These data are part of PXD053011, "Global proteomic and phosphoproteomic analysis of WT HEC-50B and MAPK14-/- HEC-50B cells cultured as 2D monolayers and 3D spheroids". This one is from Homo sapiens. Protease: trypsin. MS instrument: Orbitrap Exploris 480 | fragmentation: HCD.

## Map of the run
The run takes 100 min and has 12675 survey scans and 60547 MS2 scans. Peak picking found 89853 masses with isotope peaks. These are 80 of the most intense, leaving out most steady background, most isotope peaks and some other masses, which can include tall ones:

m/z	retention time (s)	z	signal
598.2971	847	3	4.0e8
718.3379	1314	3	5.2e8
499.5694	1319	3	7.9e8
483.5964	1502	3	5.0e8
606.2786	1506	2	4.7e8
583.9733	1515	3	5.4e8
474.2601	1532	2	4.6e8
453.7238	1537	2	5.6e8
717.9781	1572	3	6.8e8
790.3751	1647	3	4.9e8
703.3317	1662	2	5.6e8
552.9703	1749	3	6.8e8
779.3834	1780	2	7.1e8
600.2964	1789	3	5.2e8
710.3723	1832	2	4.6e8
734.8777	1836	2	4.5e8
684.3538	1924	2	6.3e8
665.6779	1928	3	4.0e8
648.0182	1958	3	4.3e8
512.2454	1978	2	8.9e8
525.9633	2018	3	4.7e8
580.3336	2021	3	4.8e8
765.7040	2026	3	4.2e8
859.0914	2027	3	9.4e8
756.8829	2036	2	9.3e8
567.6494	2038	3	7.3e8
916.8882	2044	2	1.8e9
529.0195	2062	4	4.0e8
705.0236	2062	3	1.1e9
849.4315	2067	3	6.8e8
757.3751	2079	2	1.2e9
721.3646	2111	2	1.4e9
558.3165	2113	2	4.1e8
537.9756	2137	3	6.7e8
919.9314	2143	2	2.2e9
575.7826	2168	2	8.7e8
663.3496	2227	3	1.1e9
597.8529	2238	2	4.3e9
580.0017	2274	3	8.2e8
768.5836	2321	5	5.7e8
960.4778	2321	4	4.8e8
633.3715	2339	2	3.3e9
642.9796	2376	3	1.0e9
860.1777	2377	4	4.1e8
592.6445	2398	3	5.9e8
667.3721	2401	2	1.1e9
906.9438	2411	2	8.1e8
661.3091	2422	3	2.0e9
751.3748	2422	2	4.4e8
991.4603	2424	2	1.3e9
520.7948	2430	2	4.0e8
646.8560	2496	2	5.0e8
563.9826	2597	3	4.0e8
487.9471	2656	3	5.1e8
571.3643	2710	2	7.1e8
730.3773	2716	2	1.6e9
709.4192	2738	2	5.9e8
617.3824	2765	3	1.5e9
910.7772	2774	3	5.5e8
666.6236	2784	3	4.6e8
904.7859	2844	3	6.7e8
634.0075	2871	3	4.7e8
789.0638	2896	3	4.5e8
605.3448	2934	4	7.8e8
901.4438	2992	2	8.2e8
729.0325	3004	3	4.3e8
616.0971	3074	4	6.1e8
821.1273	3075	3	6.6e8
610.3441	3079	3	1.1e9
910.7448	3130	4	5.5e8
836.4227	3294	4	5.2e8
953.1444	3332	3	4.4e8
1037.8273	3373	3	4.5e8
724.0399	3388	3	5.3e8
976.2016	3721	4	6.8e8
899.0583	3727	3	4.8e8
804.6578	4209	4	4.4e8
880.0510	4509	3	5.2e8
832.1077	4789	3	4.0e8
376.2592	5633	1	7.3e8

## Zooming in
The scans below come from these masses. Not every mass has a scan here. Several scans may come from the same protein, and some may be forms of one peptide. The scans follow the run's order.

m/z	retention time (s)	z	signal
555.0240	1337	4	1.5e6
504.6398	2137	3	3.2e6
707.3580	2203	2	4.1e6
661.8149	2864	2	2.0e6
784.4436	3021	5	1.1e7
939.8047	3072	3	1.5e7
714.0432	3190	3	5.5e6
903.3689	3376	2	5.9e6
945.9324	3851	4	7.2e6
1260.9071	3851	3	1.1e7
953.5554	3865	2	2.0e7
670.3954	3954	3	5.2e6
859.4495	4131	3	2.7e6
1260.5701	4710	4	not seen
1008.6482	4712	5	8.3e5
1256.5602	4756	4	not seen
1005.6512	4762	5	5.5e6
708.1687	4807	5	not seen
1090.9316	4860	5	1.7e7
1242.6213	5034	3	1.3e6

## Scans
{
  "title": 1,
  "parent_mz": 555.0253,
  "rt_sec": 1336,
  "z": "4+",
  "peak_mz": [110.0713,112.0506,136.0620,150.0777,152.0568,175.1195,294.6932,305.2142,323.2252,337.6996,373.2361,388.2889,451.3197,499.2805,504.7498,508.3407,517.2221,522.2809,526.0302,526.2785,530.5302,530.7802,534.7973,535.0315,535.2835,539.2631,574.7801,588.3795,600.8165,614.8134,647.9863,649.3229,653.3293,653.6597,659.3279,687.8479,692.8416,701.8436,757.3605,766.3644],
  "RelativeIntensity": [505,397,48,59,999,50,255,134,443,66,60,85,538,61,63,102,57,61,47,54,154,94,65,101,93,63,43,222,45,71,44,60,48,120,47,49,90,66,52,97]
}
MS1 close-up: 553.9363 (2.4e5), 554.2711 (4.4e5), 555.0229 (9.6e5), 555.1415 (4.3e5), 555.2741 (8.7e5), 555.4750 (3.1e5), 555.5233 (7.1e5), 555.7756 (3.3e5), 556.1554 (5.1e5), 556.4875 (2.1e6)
Candidate peptides: {"[+304.2071]-SRGS[+79.9663]VHSAC[+57.0215]SSEHK[+304.2071]": "55%", "[+304.2071]-S[+79.9663]RGSVHSAC[+57.0215]SSEHK[+304.2071]": "40%"}
Too few site-determining ions to place the modification firmly.
Peak assignments for the first candidate: y1+ +K[+304.2071] (451.3197), y2+ +H (588.3795), y2++ (294.6932), b6++ (504.7498), b4-H3PO4++ (337.6996), b7-H3PO4++ (499.2805), b7-H2O++ (539.2631), b8-H3PO4++ (534.7973), b8-H2O++ (574.7801), b9-H3PO4++ (614.8134), b11-H3PO4++ (701.8436), b12-H3PO4++ (766.3644), prec-H3PO4++++ (530.5302), Imm-H (110.0713), tag ion (305.2142), prec-H3PO4++++ M+1 (530.7802)

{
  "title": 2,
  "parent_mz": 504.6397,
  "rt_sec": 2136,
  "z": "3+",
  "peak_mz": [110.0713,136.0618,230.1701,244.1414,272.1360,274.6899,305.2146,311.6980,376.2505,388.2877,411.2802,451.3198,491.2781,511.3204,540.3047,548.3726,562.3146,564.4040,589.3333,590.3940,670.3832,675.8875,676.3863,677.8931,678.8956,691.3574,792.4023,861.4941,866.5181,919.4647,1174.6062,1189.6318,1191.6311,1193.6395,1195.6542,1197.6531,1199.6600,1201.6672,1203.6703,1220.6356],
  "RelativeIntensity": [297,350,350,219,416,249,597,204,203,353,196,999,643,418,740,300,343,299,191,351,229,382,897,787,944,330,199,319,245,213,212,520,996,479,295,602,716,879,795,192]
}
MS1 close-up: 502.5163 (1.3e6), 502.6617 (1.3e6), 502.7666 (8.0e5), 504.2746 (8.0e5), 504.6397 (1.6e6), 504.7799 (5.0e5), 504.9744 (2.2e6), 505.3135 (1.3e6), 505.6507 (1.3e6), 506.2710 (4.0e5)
Candidate peptides: {"[+304.2071]-ADAETLRK[+304.2071]": "99%"}
Peak assignments: y1+ +K[+304.2071] (451.3198), y4++ +TLR (411.2802), y6++ +AE (511.3204), b1+ +[+304.2071]-A (376.2505), b2+ +D (491.2781), b3+ +A (562.3146), b4+ +E (691.3574), b5+ +T (792.4023), y2-NH3+ (590.3940), tag ion (305.2146)

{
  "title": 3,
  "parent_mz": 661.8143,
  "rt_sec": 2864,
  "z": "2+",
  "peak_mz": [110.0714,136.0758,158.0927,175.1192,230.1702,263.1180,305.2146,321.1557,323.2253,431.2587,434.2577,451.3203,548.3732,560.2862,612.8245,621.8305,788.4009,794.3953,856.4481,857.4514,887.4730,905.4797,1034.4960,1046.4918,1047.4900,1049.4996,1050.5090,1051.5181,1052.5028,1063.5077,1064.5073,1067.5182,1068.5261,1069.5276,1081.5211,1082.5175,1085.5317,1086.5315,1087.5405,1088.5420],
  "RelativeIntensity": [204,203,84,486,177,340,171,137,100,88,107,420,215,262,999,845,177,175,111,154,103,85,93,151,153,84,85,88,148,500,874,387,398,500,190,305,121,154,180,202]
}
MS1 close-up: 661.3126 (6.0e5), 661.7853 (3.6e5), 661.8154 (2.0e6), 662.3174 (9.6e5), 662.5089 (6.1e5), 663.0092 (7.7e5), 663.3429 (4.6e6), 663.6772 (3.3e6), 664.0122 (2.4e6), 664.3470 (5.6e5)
Candidate peptides: {"[+304.2071]-GS[+79.9663]GGWGVYR": "99%"}
Peak assignments: y1+ +R (175.1192), y7+ (794.3953), y1-NH3+ (158.0927), y2-NH3+ (321.1557), b2-H3PO4+ (431.2587), b6-H3PO4+ (788.4009), b7-H3PO4+ (887.4730), prec-H3PO4++ (612.8245), Imm-Y (136.0758), tag ion (305.2146)

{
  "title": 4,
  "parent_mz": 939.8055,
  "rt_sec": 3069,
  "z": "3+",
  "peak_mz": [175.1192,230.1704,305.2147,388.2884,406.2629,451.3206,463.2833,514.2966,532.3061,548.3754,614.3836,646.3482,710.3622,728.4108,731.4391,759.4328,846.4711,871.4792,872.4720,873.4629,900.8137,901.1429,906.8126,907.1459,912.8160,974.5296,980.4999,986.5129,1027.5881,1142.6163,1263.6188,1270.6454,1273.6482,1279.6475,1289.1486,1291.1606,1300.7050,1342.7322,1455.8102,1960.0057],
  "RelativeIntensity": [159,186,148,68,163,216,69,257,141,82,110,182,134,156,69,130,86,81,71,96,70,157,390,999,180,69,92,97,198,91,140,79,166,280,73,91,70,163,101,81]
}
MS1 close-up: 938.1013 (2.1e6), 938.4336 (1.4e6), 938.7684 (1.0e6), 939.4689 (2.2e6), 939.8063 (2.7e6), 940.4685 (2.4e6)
Candidate peptides: {"[+304.2071]-RTGSNISGASS[+79.9663]DISLDEQYK[+304.2071] with an M+1 precursor": "35%", "[+304.2071]-RTGSNISGAS[+79.9663]SDISLDEQYK[+304.2071] with an M+1 precursor": "25%", "[+304.2071]-RTGSNIS[+79.9663]GASSDISLDEQYK[+304.2071] with an M+1 precursor": "20%"}
Too few site-determining ions to place the modification firmly.
Peak assignments for the first candidate: y1+ +K[+304.2071] (451.3206), y2+ +Y (614.3836), y4+ +EQ (871.4792), y5+ +D (986.5129), b12-H3PO4++ (710.3622), prec-H3PO4+++ (906.8126), tag ion (305.2147), prec-H3PO4+++ M+1 (907.1459)

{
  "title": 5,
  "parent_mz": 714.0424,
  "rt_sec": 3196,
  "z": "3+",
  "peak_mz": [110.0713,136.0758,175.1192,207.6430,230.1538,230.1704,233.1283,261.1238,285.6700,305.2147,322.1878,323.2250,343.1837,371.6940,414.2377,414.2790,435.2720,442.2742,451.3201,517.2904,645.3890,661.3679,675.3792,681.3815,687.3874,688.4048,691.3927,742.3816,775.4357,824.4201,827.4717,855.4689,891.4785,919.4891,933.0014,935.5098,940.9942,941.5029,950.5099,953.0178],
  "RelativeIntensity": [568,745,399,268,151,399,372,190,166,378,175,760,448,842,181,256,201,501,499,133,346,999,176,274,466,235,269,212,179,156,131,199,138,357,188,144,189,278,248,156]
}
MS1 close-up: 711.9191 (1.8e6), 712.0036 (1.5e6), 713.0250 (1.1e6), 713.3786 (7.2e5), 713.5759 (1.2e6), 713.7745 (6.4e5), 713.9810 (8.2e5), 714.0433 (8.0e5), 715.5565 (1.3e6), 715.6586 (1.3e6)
Candidate peptides: {"[+304.2071]-MGPLQGDGGPALGGADVAPR": "90%"}
Peak assignments: y1+ +R (175.1192), y4+ +VAP (442.2742), y7++ +GAD (343.1837), y8+ +G (742.3816), y8++ (371.6940), y9+ +L (855.4689), y18++ (824.4201), tag ion (305.2147)

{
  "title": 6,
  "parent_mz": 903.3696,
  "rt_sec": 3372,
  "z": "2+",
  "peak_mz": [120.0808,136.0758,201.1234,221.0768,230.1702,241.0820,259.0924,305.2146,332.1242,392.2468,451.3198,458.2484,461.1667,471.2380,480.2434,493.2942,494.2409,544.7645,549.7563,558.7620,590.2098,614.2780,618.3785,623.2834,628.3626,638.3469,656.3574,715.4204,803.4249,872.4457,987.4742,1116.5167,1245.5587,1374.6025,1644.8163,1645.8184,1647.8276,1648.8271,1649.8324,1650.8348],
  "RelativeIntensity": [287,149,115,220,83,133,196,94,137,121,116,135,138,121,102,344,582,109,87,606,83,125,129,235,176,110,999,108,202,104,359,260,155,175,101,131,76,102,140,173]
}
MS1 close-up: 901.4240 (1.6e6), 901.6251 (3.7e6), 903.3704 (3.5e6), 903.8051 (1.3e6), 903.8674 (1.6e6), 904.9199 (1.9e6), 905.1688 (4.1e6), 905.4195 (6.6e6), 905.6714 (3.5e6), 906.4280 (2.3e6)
Candidate peptides: {"[+304.2071]-STYFS[+79.9663]DEEELSD": "99%"}
Peak assignments: y2+ +SD (221.0768), b1+ +[+304.2071]-S (392.2468), b2+ +T (493.2942), b3+ +Y (656.3574), b4+ +F (803.4249), b3-H2O+ (638.3469), b5-H3PO4+ (872.4457), b6-H3PO4+ (987.4742), b7-H3PO4+ (1116.5167), b8-H3PO4+ (1245.5587), b9-H3PO4+ (1374.6025), a3+ (628.3626), LS internal (201.1234), EE-H2O internal (241.0820), EE internal (259.0924), Imm-F (120.0808), Imm-Y (136.0758), tag ion (305.2146)

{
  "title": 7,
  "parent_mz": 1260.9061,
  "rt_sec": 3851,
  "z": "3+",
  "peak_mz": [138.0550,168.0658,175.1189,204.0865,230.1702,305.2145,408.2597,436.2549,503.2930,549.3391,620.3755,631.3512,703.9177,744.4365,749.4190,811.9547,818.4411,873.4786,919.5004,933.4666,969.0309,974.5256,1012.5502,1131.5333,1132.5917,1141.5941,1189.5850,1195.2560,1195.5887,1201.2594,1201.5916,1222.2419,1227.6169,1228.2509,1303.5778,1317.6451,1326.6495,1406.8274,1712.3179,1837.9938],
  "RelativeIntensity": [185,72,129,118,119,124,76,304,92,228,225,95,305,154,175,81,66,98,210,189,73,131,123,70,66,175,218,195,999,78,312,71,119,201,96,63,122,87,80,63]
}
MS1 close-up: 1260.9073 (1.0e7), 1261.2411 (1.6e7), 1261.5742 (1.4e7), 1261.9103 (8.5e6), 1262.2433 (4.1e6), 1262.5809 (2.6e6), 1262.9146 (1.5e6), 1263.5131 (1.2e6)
Candidate peptides: {"[+304.2071]-MLAES[+79.9663]DES[+79.9663]GDEESVSQTDK[+304.2071]TELQNTLR": "95%"}
Peak assignments: y1+ +R (175.1189), y4+ +NTL (503.2930), y5+ +Q (631.3512), y6+ +L (744.4365), y7+ +E (873.4786), y8+ +T (974.5256), y9+ +K[+304.2071] (1406.8274), y9++ (703.9177), y11++ +TD (811.9547), y13+ +SQ (1837.9938), y13++ (919.5004), y14++ +V (969.0309), y15++ +S (1012.5502), y17++ +EE (1141.5941), y19++ +GD (1227.6169), b1+ +[+304.2071]-M (436.2549), b2+ +L (549.3391), b3+ +A (620.3755), b4+ +E (749.4190), y17-H2O++ (1132.5917), y21-H3PO4++ (1326.6495), b5-H3PO4+ (818.4411), b6-H3PO4+ (933.4666), a1+ (408.2597), prec-H3PO4+++ (1228.2509), tag ion (305.2145)

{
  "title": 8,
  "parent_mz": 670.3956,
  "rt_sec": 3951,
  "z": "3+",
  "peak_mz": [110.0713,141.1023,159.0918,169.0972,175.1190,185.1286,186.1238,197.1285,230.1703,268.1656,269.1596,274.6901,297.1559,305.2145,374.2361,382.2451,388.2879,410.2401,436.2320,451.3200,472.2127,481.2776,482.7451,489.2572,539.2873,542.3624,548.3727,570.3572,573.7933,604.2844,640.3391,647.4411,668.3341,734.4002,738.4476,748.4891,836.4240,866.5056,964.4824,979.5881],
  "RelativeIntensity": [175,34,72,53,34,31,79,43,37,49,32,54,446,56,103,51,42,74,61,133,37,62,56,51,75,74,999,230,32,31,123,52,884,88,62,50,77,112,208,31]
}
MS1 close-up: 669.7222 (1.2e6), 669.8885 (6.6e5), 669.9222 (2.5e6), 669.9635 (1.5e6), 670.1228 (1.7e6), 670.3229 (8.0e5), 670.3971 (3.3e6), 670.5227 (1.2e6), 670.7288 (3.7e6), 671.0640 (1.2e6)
Candidate peptides: {"[+304.2071]-S[+79.9663]PVPAQIAITVPK[+304.2071]": "99%"}
Peak assignments: y1+ +K[+304.2071] (451.3200), y2+ +P (548.3727), y2++ (274.6901), y3+ +V (647.4411), y4+ +T (748.4891), b1+ +[+304.2071]-S[+79.9663] (472.2127), b3+ +PV (668.3341), b5+ +PA (836.4240), b6+ +Q (964.4824), b3-H3PO4+ (570.3572), b5-H3PO4+ (738.4476), b6-H3PO4+ (866.5056), b7-H3PO4+ (979.5881), a3+ (640.3391), PA-CO internal (141.1023), PA internal (169.0972), IA internal (185.1286), PV internal (197.1285), VPA internal (268.1656), PAQ internal (297.1559), PAQI internal (410.2401), PAQIA internal (481.2776), tag ion (305.2145)

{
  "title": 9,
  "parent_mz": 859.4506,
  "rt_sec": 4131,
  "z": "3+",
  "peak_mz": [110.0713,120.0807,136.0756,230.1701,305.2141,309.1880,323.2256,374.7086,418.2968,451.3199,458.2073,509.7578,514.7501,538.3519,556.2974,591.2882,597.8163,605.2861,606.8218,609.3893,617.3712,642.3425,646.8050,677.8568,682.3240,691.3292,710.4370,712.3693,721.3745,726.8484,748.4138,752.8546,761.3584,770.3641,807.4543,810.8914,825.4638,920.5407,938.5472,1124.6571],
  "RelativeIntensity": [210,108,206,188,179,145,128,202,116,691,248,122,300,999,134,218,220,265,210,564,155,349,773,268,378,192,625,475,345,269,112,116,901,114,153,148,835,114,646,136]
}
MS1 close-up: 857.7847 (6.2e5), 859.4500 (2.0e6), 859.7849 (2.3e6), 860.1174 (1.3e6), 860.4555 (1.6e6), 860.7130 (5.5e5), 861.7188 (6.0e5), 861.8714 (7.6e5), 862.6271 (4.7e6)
Candidate peptides: {"[+304.2071]-RSS[+79.9663]MSLYTAASVIDTASK[+304.2071]": "55%", "[+304.2071]-RS[+79.9663]SMSLYTAASVIDTASK[+304.2071]": "40%"}
Too few site-determining ions to place the modification firmly.
Peak assignments for the first candidate: y1+ +K[+304.2071] (451.3199), y2+ +S (538.3519), y3+ +A (609.3893), y4+ +T (710.4370), y5+ +D (825.4638), y6+ +I (938.5472), y8+ +SV (1124.6571), b7++ (605.2861), b9++ +TA (691.3292), b10++ +A (726.8484), b11++ +S (770.3641), y5-H2O+ (807.4543), y6-H2O+ (920.5407), b3-H3PO4+ (617.3712), b3-H3PO4++ (309.1880), b4-H3PO4+ (748.4138), b4-H3PO4++ (374.7086), b5-H2O++ (458.2073), b6-H2O++ (514.7501), b7-H3PO4++ (556.2974), b8-H3PO4++ (606.8218), b8-H2O++ (646.8050), b9-H3PO4++ (642.3425), b9-H2O++ (682.3240), b10-H3PO4++ (677.8568), b11-H3PO4++ (721.3745), b11-H2O++ (761.3584), b12-H2O++ (810.8914), Imm-Y (136.0756), tag ion (305.2141)

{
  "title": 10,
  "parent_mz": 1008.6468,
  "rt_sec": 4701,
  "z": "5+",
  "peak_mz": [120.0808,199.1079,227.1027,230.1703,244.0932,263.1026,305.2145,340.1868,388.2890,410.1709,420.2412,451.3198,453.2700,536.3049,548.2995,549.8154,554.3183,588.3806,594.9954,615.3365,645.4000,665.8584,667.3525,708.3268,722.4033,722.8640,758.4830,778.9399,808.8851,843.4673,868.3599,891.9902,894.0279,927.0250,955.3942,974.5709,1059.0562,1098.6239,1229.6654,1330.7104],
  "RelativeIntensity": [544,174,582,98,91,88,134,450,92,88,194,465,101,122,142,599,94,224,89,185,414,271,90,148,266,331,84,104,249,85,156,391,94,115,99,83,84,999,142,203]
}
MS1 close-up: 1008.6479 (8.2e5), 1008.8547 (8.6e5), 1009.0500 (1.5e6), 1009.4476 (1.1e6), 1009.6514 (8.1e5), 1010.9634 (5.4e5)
Candidate peptides: {"[+304.2071]-DQC[+57.0215]C[+57.0215]SGK[+304.2071]GDM[+15.9949]S[+79.9663]DEDDENEFFDAPEIITMPENLGHK[+304.2071]": "98%"}
Peak assignments: y1+ +K[+304.2071] (451.3198), y2+ +H (588.3806), y3+ +G (645.4000), y4+ +L (758.4830), y7+ +PEN (1098.6239), y7++ (549.8154), y8+ +M (1229.6654), y8++ (615.3365), y9+ +T (1330.7104), y9++ (665.8584), y10++ +I (722.4033), y11++ +I (778.9399), y12++ +E (843.4673), y13++ +P (891.9902), y13+++ (594.9954), b1+ +[+304.2071]-D (420.2412), b2+ +Q (548.2995), b3+ +C[+57.0215] (708.3268), b4+ +C[+57.0215] (868.3599), b5+ +S (955.3942), b7++ +GK[+304.2071] (722.8640), b9++ +GD (808.8851), PE-CO internal (199.1079), PE internal (227.1027), EN internal (244.0932), FD internal (263.1026), PEI internal (340.1868), FFD internal (410.1709), PEII internal (453.2700), PEIIT internal (554.3183), Imm-F (120.0808), tag ion (305.2145)

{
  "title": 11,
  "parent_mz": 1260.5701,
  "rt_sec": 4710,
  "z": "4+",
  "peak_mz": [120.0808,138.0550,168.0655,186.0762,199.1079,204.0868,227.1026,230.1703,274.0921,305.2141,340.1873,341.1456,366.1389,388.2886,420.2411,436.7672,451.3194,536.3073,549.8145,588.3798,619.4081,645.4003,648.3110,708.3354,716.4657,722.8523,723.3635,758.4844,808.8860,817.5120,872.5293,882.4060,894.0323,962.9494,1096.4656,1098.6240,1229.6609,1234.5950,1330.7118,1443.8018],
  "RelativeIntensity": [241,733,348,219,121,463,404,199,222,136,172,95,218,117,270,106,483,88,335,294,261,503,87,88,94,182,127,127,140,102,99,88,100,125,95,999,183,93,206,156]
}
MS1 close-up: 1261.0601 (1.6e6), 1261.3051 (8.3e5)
Same neutral mass as scan 10, at another charge and at about the same time. The peaks in common include that scan's y1+, y2+, y3+, y4+, y7+, y7++, y8+ and y9+.
Candidate peptides: {"[+304.2071]-DQC[+57.0215]C[+57.0215]SGK[+304.2071]GDM[+15.9949]S[+79.9663]DEDDENEFFDAPEIITMPENLGHK[+304.2071]": "85%"}
Peak assignments: y1+ +K[+304.2071] (451.3194), y2+ +H (588.3798), y3+ +G (645.4003), y4+ +L (758.4844), y5+ +N (872.5293), y5++ (436.7672), y7+ +PE (1098.6240), y7++ (549.8145), y8+ +M (1229.6609), y9+ +T (1330.7118), y10+ +I (1443.8018), b1+ +[+304.2071]-D (420.2411), b3+ +QC[+57.0215] (708.3354), b9++ (808.8860), b10++ +M[+15.9949] (882.4060), b14-H3PO4++ (1096.4656), PE-CO internal (199.1079), PE internal (227.1026), PEI internal (340.1873), PEN internal (341.1456), PENLGH internal (648.3110), Imm-F (120.0808), tag ion (305.2141)

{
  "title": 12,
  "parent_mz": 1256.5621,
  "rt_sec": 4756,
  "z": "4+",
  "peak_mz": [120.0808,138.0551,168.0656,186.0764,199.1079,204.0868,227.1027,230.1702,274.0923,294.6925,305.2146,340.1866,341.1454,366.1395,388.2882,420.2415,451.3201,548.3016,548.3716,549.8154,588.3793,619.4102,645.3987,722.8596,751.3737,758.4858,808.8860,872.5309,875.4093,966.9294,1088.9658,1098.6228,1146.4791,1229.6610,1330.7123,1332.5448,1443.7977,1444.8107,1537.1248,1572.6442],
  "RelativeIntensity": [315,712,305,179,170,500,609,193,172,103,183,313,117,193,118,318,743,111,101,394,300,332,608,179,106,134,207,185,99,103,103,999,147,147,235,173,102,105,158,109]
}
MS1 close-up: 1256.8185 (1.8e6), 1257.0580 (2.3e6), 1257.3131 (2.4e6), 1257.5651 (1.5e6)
Against scan 10, the neutral mass is about 15.98 Da lighter. Recurring here: scan 10's y1+, y2+, y3+, y4+, y7+, y7++, y8+ and y9+.
Candidate peptides: {"[+304.2071]-DQC[+57.0215]C[+57.0215]SGK[+304.2071]GDMS[+79.9663]DEDDENEFFDAPEIITMPENLGHK[+304.2071]": "90%"}
Peak assignments: y1+ +K[+304.2071] (451.3201), y2+ +H (588.3793), y2++ (294.6925), y3+ +G (645.3987), y4+ +L (758.4858), y5+ +N (872.5309), y7+ +PE (1098.6228), y7++ (549.8154), y8+ +M (1229.6610), y9+ +T (1330.7123), y10+ +I (1443.7977), b1+ +[+304.2071]-D (420.2415), b2+ +Q (548.3016), b7++ (722.8596), b8++ +G (751.3737), b9++ +D (808.8860), PE-CO internal (199.1079), PE internal (227.1027), PEI internal (340.1866), PEN internal (341.1454), Imm-F (120.0808), tag ion (305.2146), y10+ M+1 (1444.8107)

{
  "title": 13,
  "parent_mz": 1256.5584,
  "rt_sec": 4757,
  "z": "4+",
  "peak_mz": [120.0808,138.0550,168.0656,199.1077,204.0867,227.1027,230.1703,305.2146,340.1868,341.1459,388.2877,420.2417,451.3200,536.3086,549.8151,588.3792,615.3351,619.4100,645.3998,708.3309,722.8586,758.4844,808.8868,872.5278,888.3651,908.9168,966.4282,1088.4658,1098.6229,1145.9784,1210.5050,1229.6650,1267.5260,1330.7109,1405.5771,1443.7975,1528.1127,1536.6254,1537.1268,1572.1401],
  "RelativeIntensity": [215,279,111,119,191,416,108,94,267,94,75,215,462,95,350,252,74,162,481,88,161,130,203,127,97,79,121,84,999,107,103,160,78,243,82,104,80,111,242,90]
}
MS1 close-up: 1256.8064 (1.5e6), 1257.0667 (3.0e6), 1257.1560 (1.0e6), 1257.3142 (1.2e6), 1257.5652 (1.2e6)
Same precursor as scan 12 and at about the same time. Recurring here: that scan's y3+, y4+, y5+, y7+, y7++, y8+, y9+ and y10+.
Candidate peptides: {"[+304.2071]-DQC[+57.0215]C[+57.0215]SGK[+304.2071]GDMS[+79.9663]DEDDENEFFDAPEIITMPENLGHK[+304.2071]": "95%"}
Peak assignments: y1+ +K[+304.2071] (451.3200), y2+ +H (588.3792), y3+ +G (645.3998), y4+ +L (758.4844), y5+ +N (872.5278), y7+ +PE (1098.6229), y7++ (549.8151), y8+ +M (1229.6650), y8++ (615.3351), y9+ +T (1330.7109), y10+ +I (1443.7975), b1+ +[+304.2071]-D (420.2417), b3+ +QC[+57.0215] (708.3309), b7++ (722.8586), b9++ +GD (808.8868), b20++ (1528.1127), b11-H3PO4++ (908.9168), b12-H3PO4++ (966.4282), b14-H3PO4++ (1088.4658), b15-H3PO4++ (1145.9784), b16-H3PO4++ (1210.5050), b17-H3PO4++ (1267.5260), b19-H3PO4++ (1405.5771), b21-H3PO4++ (1536.6254), b22-H3PO4++ (1572.1401), PE-CO internal (199.1077), PE internal (227.1027), PEI internal (340.1868), PEN internal (341.1459), Imm-F (120.0808), tag ion (305.2146), b21-H3PO4++ M+1 (1537.1268)

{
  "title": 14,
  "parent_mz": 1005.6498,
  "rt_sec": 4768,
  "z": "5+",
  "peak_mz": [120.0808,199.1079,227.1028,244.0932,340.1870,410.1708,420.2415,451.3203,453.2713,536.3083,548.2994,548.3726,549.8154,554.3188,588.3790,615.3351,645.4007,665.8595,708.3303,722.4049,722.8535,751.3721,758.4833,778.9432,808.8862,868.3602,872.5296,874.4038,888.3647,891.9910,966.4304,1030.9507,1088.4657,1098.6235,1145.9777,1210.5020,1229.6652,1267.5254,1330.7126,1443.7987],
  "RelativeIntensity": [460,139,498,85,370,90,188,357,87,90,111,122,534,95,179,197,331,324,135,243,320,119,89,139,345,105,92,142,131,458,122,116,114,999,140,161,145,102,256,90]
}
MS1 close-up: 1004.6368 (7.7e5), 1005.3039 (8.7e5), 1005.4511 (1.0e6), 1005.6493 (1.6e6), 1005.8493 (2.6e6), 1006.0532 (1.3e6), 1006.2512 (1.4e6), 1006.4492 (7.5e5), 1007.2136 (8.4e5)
Candidate peptides: {"[+304.2071]-DQC[+57.0215]C[+57.0215]SGK[+304.2071]GDMS[+79.9663]DEDDENEFFDAPEIITMPENLGHK[+304.2071] with an M+1 precursor": "90%", "[+304.2071]-DQC[+57.0215]C[+57.0215]SGK[+304.2071]GDMS[+79.9663]DEDDEN[+0.9840]EFFDAPEIITMPENLGHK[+304.2071]": "10%"}
A deamidated peptide is hard to tell from a heavier isotope of the unmodified one.
Peak assignments for the first candidate: y1+ +K[+304.2071] (451.3203), y2+ +H (588.3790), y3+ +G (645.4007), y4+ +L (758.4833), y5+ +N (872.5296), y7+ +PE (1098.6235), y7++ (549.8154), y8+ +M (1229.6652), y8++ (615.3351), y9+ +T (1330.7126), y9++ (665.8595), y10+ +I (1443.7987), y10++ (722.4049), y11++ +I (778.9432), y13++ +PE (891.9910), b1+ +[+304.2071]-D (420.2415), b2+ +Q (548.2994), b3+ +C[+57.0215] (708.3303), b4+ +C[+57.0215] (868.3602), b8++ (751.3721), b9++ +D (808.8862), b10++ +M (874.4038), b12-H3PO4++ (966.4304), b13-H3PO4++ (1030.9507), b14-H3PO4++ (1088.4657), b15-H3PO4++ (1145.9777), b16-H3PO4++ (1210.5020), b17-H3PO4++ (1267.5254), PE-CO internal (199.1079), PE internal (227.1028), EN internal (244.0932), PEI internal (340.1870), FFD internal (410.1708), PEII internal (453.2713), PEIIT internal (554.3188), Imm-F (120.0808)

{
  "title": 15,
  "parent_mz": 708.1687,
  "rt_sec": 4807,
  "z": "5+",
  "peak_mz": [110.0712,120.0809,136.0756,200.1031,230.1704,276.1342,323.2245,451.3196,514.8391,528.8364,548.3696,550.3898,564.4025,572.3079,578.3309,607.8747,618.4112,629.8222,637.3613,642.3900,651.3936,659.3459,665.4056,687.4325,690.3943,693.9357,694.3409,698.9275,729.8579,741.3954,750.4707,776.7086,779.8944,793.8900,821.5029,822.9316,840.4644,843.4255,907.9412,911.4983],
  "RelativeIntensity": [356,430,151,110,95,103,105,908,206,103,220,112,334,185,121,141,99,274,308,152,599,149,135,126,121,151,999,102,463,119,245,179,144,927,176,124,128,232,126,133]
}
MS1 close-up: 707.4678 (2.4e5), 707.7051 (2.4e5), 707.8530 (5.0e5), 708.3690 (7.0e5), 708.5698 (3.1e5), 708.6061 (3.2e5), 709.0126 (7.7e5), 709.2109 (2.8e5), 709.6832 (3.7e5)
Candidate peptides: {"[+304.2071]-NRDPDAGIDEAQVEQDAQALFQAGELK[+304.2071]": "90%"}
Peak assignments: y1+ +K[+304.2071] (451.3196), y2+ +L (564.4025), y4+ +GE (750.4707), y5+ +A (821.5029), b3+ +[+304.2071]-NRD (690.3943), b8++ (572.3079), b9++ +D (629.8222), b10++ +E (694.3409), b11++ +A (729.8579), b12++ +Q (793.8900), b13++ +V (843.4255), b14++ +E (907.9412), AQ internal (200.1031), FQ internal (276.1342), Imm-F (120.0809)

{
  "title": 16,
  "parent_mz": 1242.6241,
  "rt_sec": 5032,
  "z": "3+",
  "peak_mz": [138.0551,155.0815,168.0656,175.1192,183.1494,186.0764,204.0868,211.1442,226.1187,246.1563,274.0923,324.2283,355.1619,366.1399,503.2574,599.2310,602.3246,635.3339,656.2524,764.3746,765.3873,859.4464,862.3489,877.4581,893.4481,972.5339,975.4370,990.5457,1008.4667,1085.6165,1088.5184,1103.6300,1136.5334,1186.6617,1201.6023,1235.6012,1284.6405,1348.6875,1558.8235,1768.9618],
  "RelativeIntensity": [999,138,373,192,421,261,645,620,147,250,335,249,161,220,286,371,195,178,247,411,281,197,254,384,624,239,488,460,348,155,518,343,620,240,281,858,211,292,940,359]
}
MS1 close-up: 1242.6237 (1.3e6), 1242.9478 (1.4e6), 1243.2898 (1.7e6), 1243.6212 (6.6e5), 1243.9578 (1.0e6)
Candidate peptides: {"[+304.2071]-SSSS[+79.9663]ELLLTGPGAEEDPLPLIVQDQYVQEAR": "45%", "[+304.2071]-SSS[+79.9663]SELLLTGPGAEEDPLPLIVQDQYVQEAR": "25%", "[+304.2071]-SS[+79.9663]SSELLLTGPGAEEDPLPLIVQDQYVQEAR": "20%", "[+304.2071]-S[+79.9663]SSSELLLTGPGAEEDPLPLIVQDQYVQEAR": "10%"}
Too few site-determining ions to place the modification firmly.
Peak assignments for the first candidate: y1+ +R (175.1192), y2+ +A (246.1563), y4+ +QE (503.2574), y5+ +V (602.3246), y6+ +Y (765.3873), y7+ +Q (893.4481), y8+ +D (1008.4667), y9+ +Q (1136.5334), y10+ +V (1235.6012), y11+ +I (1348.6875), y13+ +PL (1558.8235), y15+ +PL (1768.9618), b5+ (862.3489), b6+ +L (975.4370), b7+ +L (1088.5184), b8+ +L (1201.6023), b4-H3PO4+ (635.3339), b5-H3PO4+ (764.3746), b6-H3PO4+ (877.4581), b7-H3PO4+ (990.5457), b8-H3PO4+ (1103.6300), b9-H2O+ (1284.6405), GP internal (155.0815), PL-CO internal (183.1494), PL internal (211.1442), PGA internal (226.1187), LPL internal (324.2283), PGAE internal (355.1619), PGAEED internal (599.2310)

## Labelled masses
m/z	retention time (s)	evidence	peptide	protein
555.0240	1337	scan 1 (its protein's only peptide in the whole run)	[+304.2071]-SRGS[+79.9663]VHSAC[+57.0215]SSEHK[+304.2071] (site uncertain)	TRAPPC10 (rests on one peptide)
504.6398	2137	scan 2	[+304.2071]-ADAETLRK[+304.2071]	ANXA5
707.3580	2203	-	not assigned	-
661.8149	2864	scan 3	[+304.2071]-GS[+79.9663]GGWGVYR	ARHGEF17
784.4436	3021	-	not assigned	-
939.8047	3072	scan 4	[+304.2071]-RTGSNISGASS[+79.9663]DISLDEQYK[+304.2071] with an M+1 precursor (only a guess)	OSBP, if the peptide is right
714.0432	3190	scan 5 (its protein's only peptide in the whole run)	[+304.2071]-MGPLQGDGGPALGGADVAPR	TRPV6 (rests on one peptide)
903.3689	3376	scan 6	[+304.2071]-STYFS[+79.9663]DEEELSD	ZCRB1
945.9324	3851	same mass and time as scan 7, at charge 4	[+304.2071]-MLAES[+79.9663]DES[+79.9663]GDEESVSQTDK[+304.2071]TELQNTLR	OSBP
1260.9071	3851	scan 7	[+304.2071]-MLAES[+79.9663]DES[+79.9663]GDEESVSQTDK[+304.2071]TELQNTLR	OSBP
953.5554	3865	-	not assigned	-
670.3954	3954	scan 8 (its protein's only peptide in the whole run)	[+304.2071]-S[+79.9663]PVPAQIAITVPK[+304.2071]	EIF4G3 (rests on one peptide)
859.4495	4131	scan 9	[+304.2071]-RSS[+79.9663]MSLYTAASVIDTASK[+304.2071] (site uncertain)	ARHGEF17
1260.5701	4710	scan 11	[+304.2071]-DQC[+57.0215]C[+57.0215]SGK[+304.2071]GDM[+15.9949]S[+79.9663]DEDDENEFFDAPEIITMPENLGHK[+304.2071]	OSBP
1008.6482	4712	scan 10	[+304.2071]-DQC[+57.0215]C[+57.0215]SGK[+304.2071]GDM[+15.9949]S[+79.9663]DEDDENEFFDAPEIITMPENLGHK[+304.2071]	OSBP
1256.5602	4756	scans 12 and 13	[+304.2071]-DQC[+57.0215]C[+57.0215]SGK[+304.2071]GDMS[+79.9663]DEDDENEFFDAPEIITMPENLGHK[+304.2071]	OSBP
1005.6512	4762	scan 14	[+304.2071]-DQC[+57.0215]C[+57.0215]SGK[+304.2071]GDMS[+79.9663]DEDDENEFFDAPEIITMPENLGHK[+304.2071] with an M+1 precursor	OSBP
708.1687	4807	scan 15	[+304.2071]-NRDPDAGIDEAQVEQDAQALFQAGELK[+304.2071]	ANXA5
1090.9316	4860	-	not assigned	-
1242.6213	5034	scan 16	[+304.2071]-SSSS[+79.9663]ELLLTGPGAEEDPLPLIVQDQYVQEAR (site uncertain)	ARHGEF17

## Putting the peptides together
- Scans 2 and 15: 2 peptides of Annexin A5 (ANXA5, P08758). These scans cover residues 19-26 and 160-186 of its 320 residues.
- Scans 3, 9 and 16: 3 peptides of Rho guanine nucleotide exchange factor 17 (ARHGEF17, Q96PE2). These scans cover residues 409-417, 566-596 and 1329-1346 of its 2063 residues.
- Scans 7, 10, 11, 12, 13 and 14: 2 peptides of Oxysterol-binding protein 1 (OSBP, P22059). These scans cover residues 186-212 and 341-375 of its 807 residues. Scan 4 may belong here too.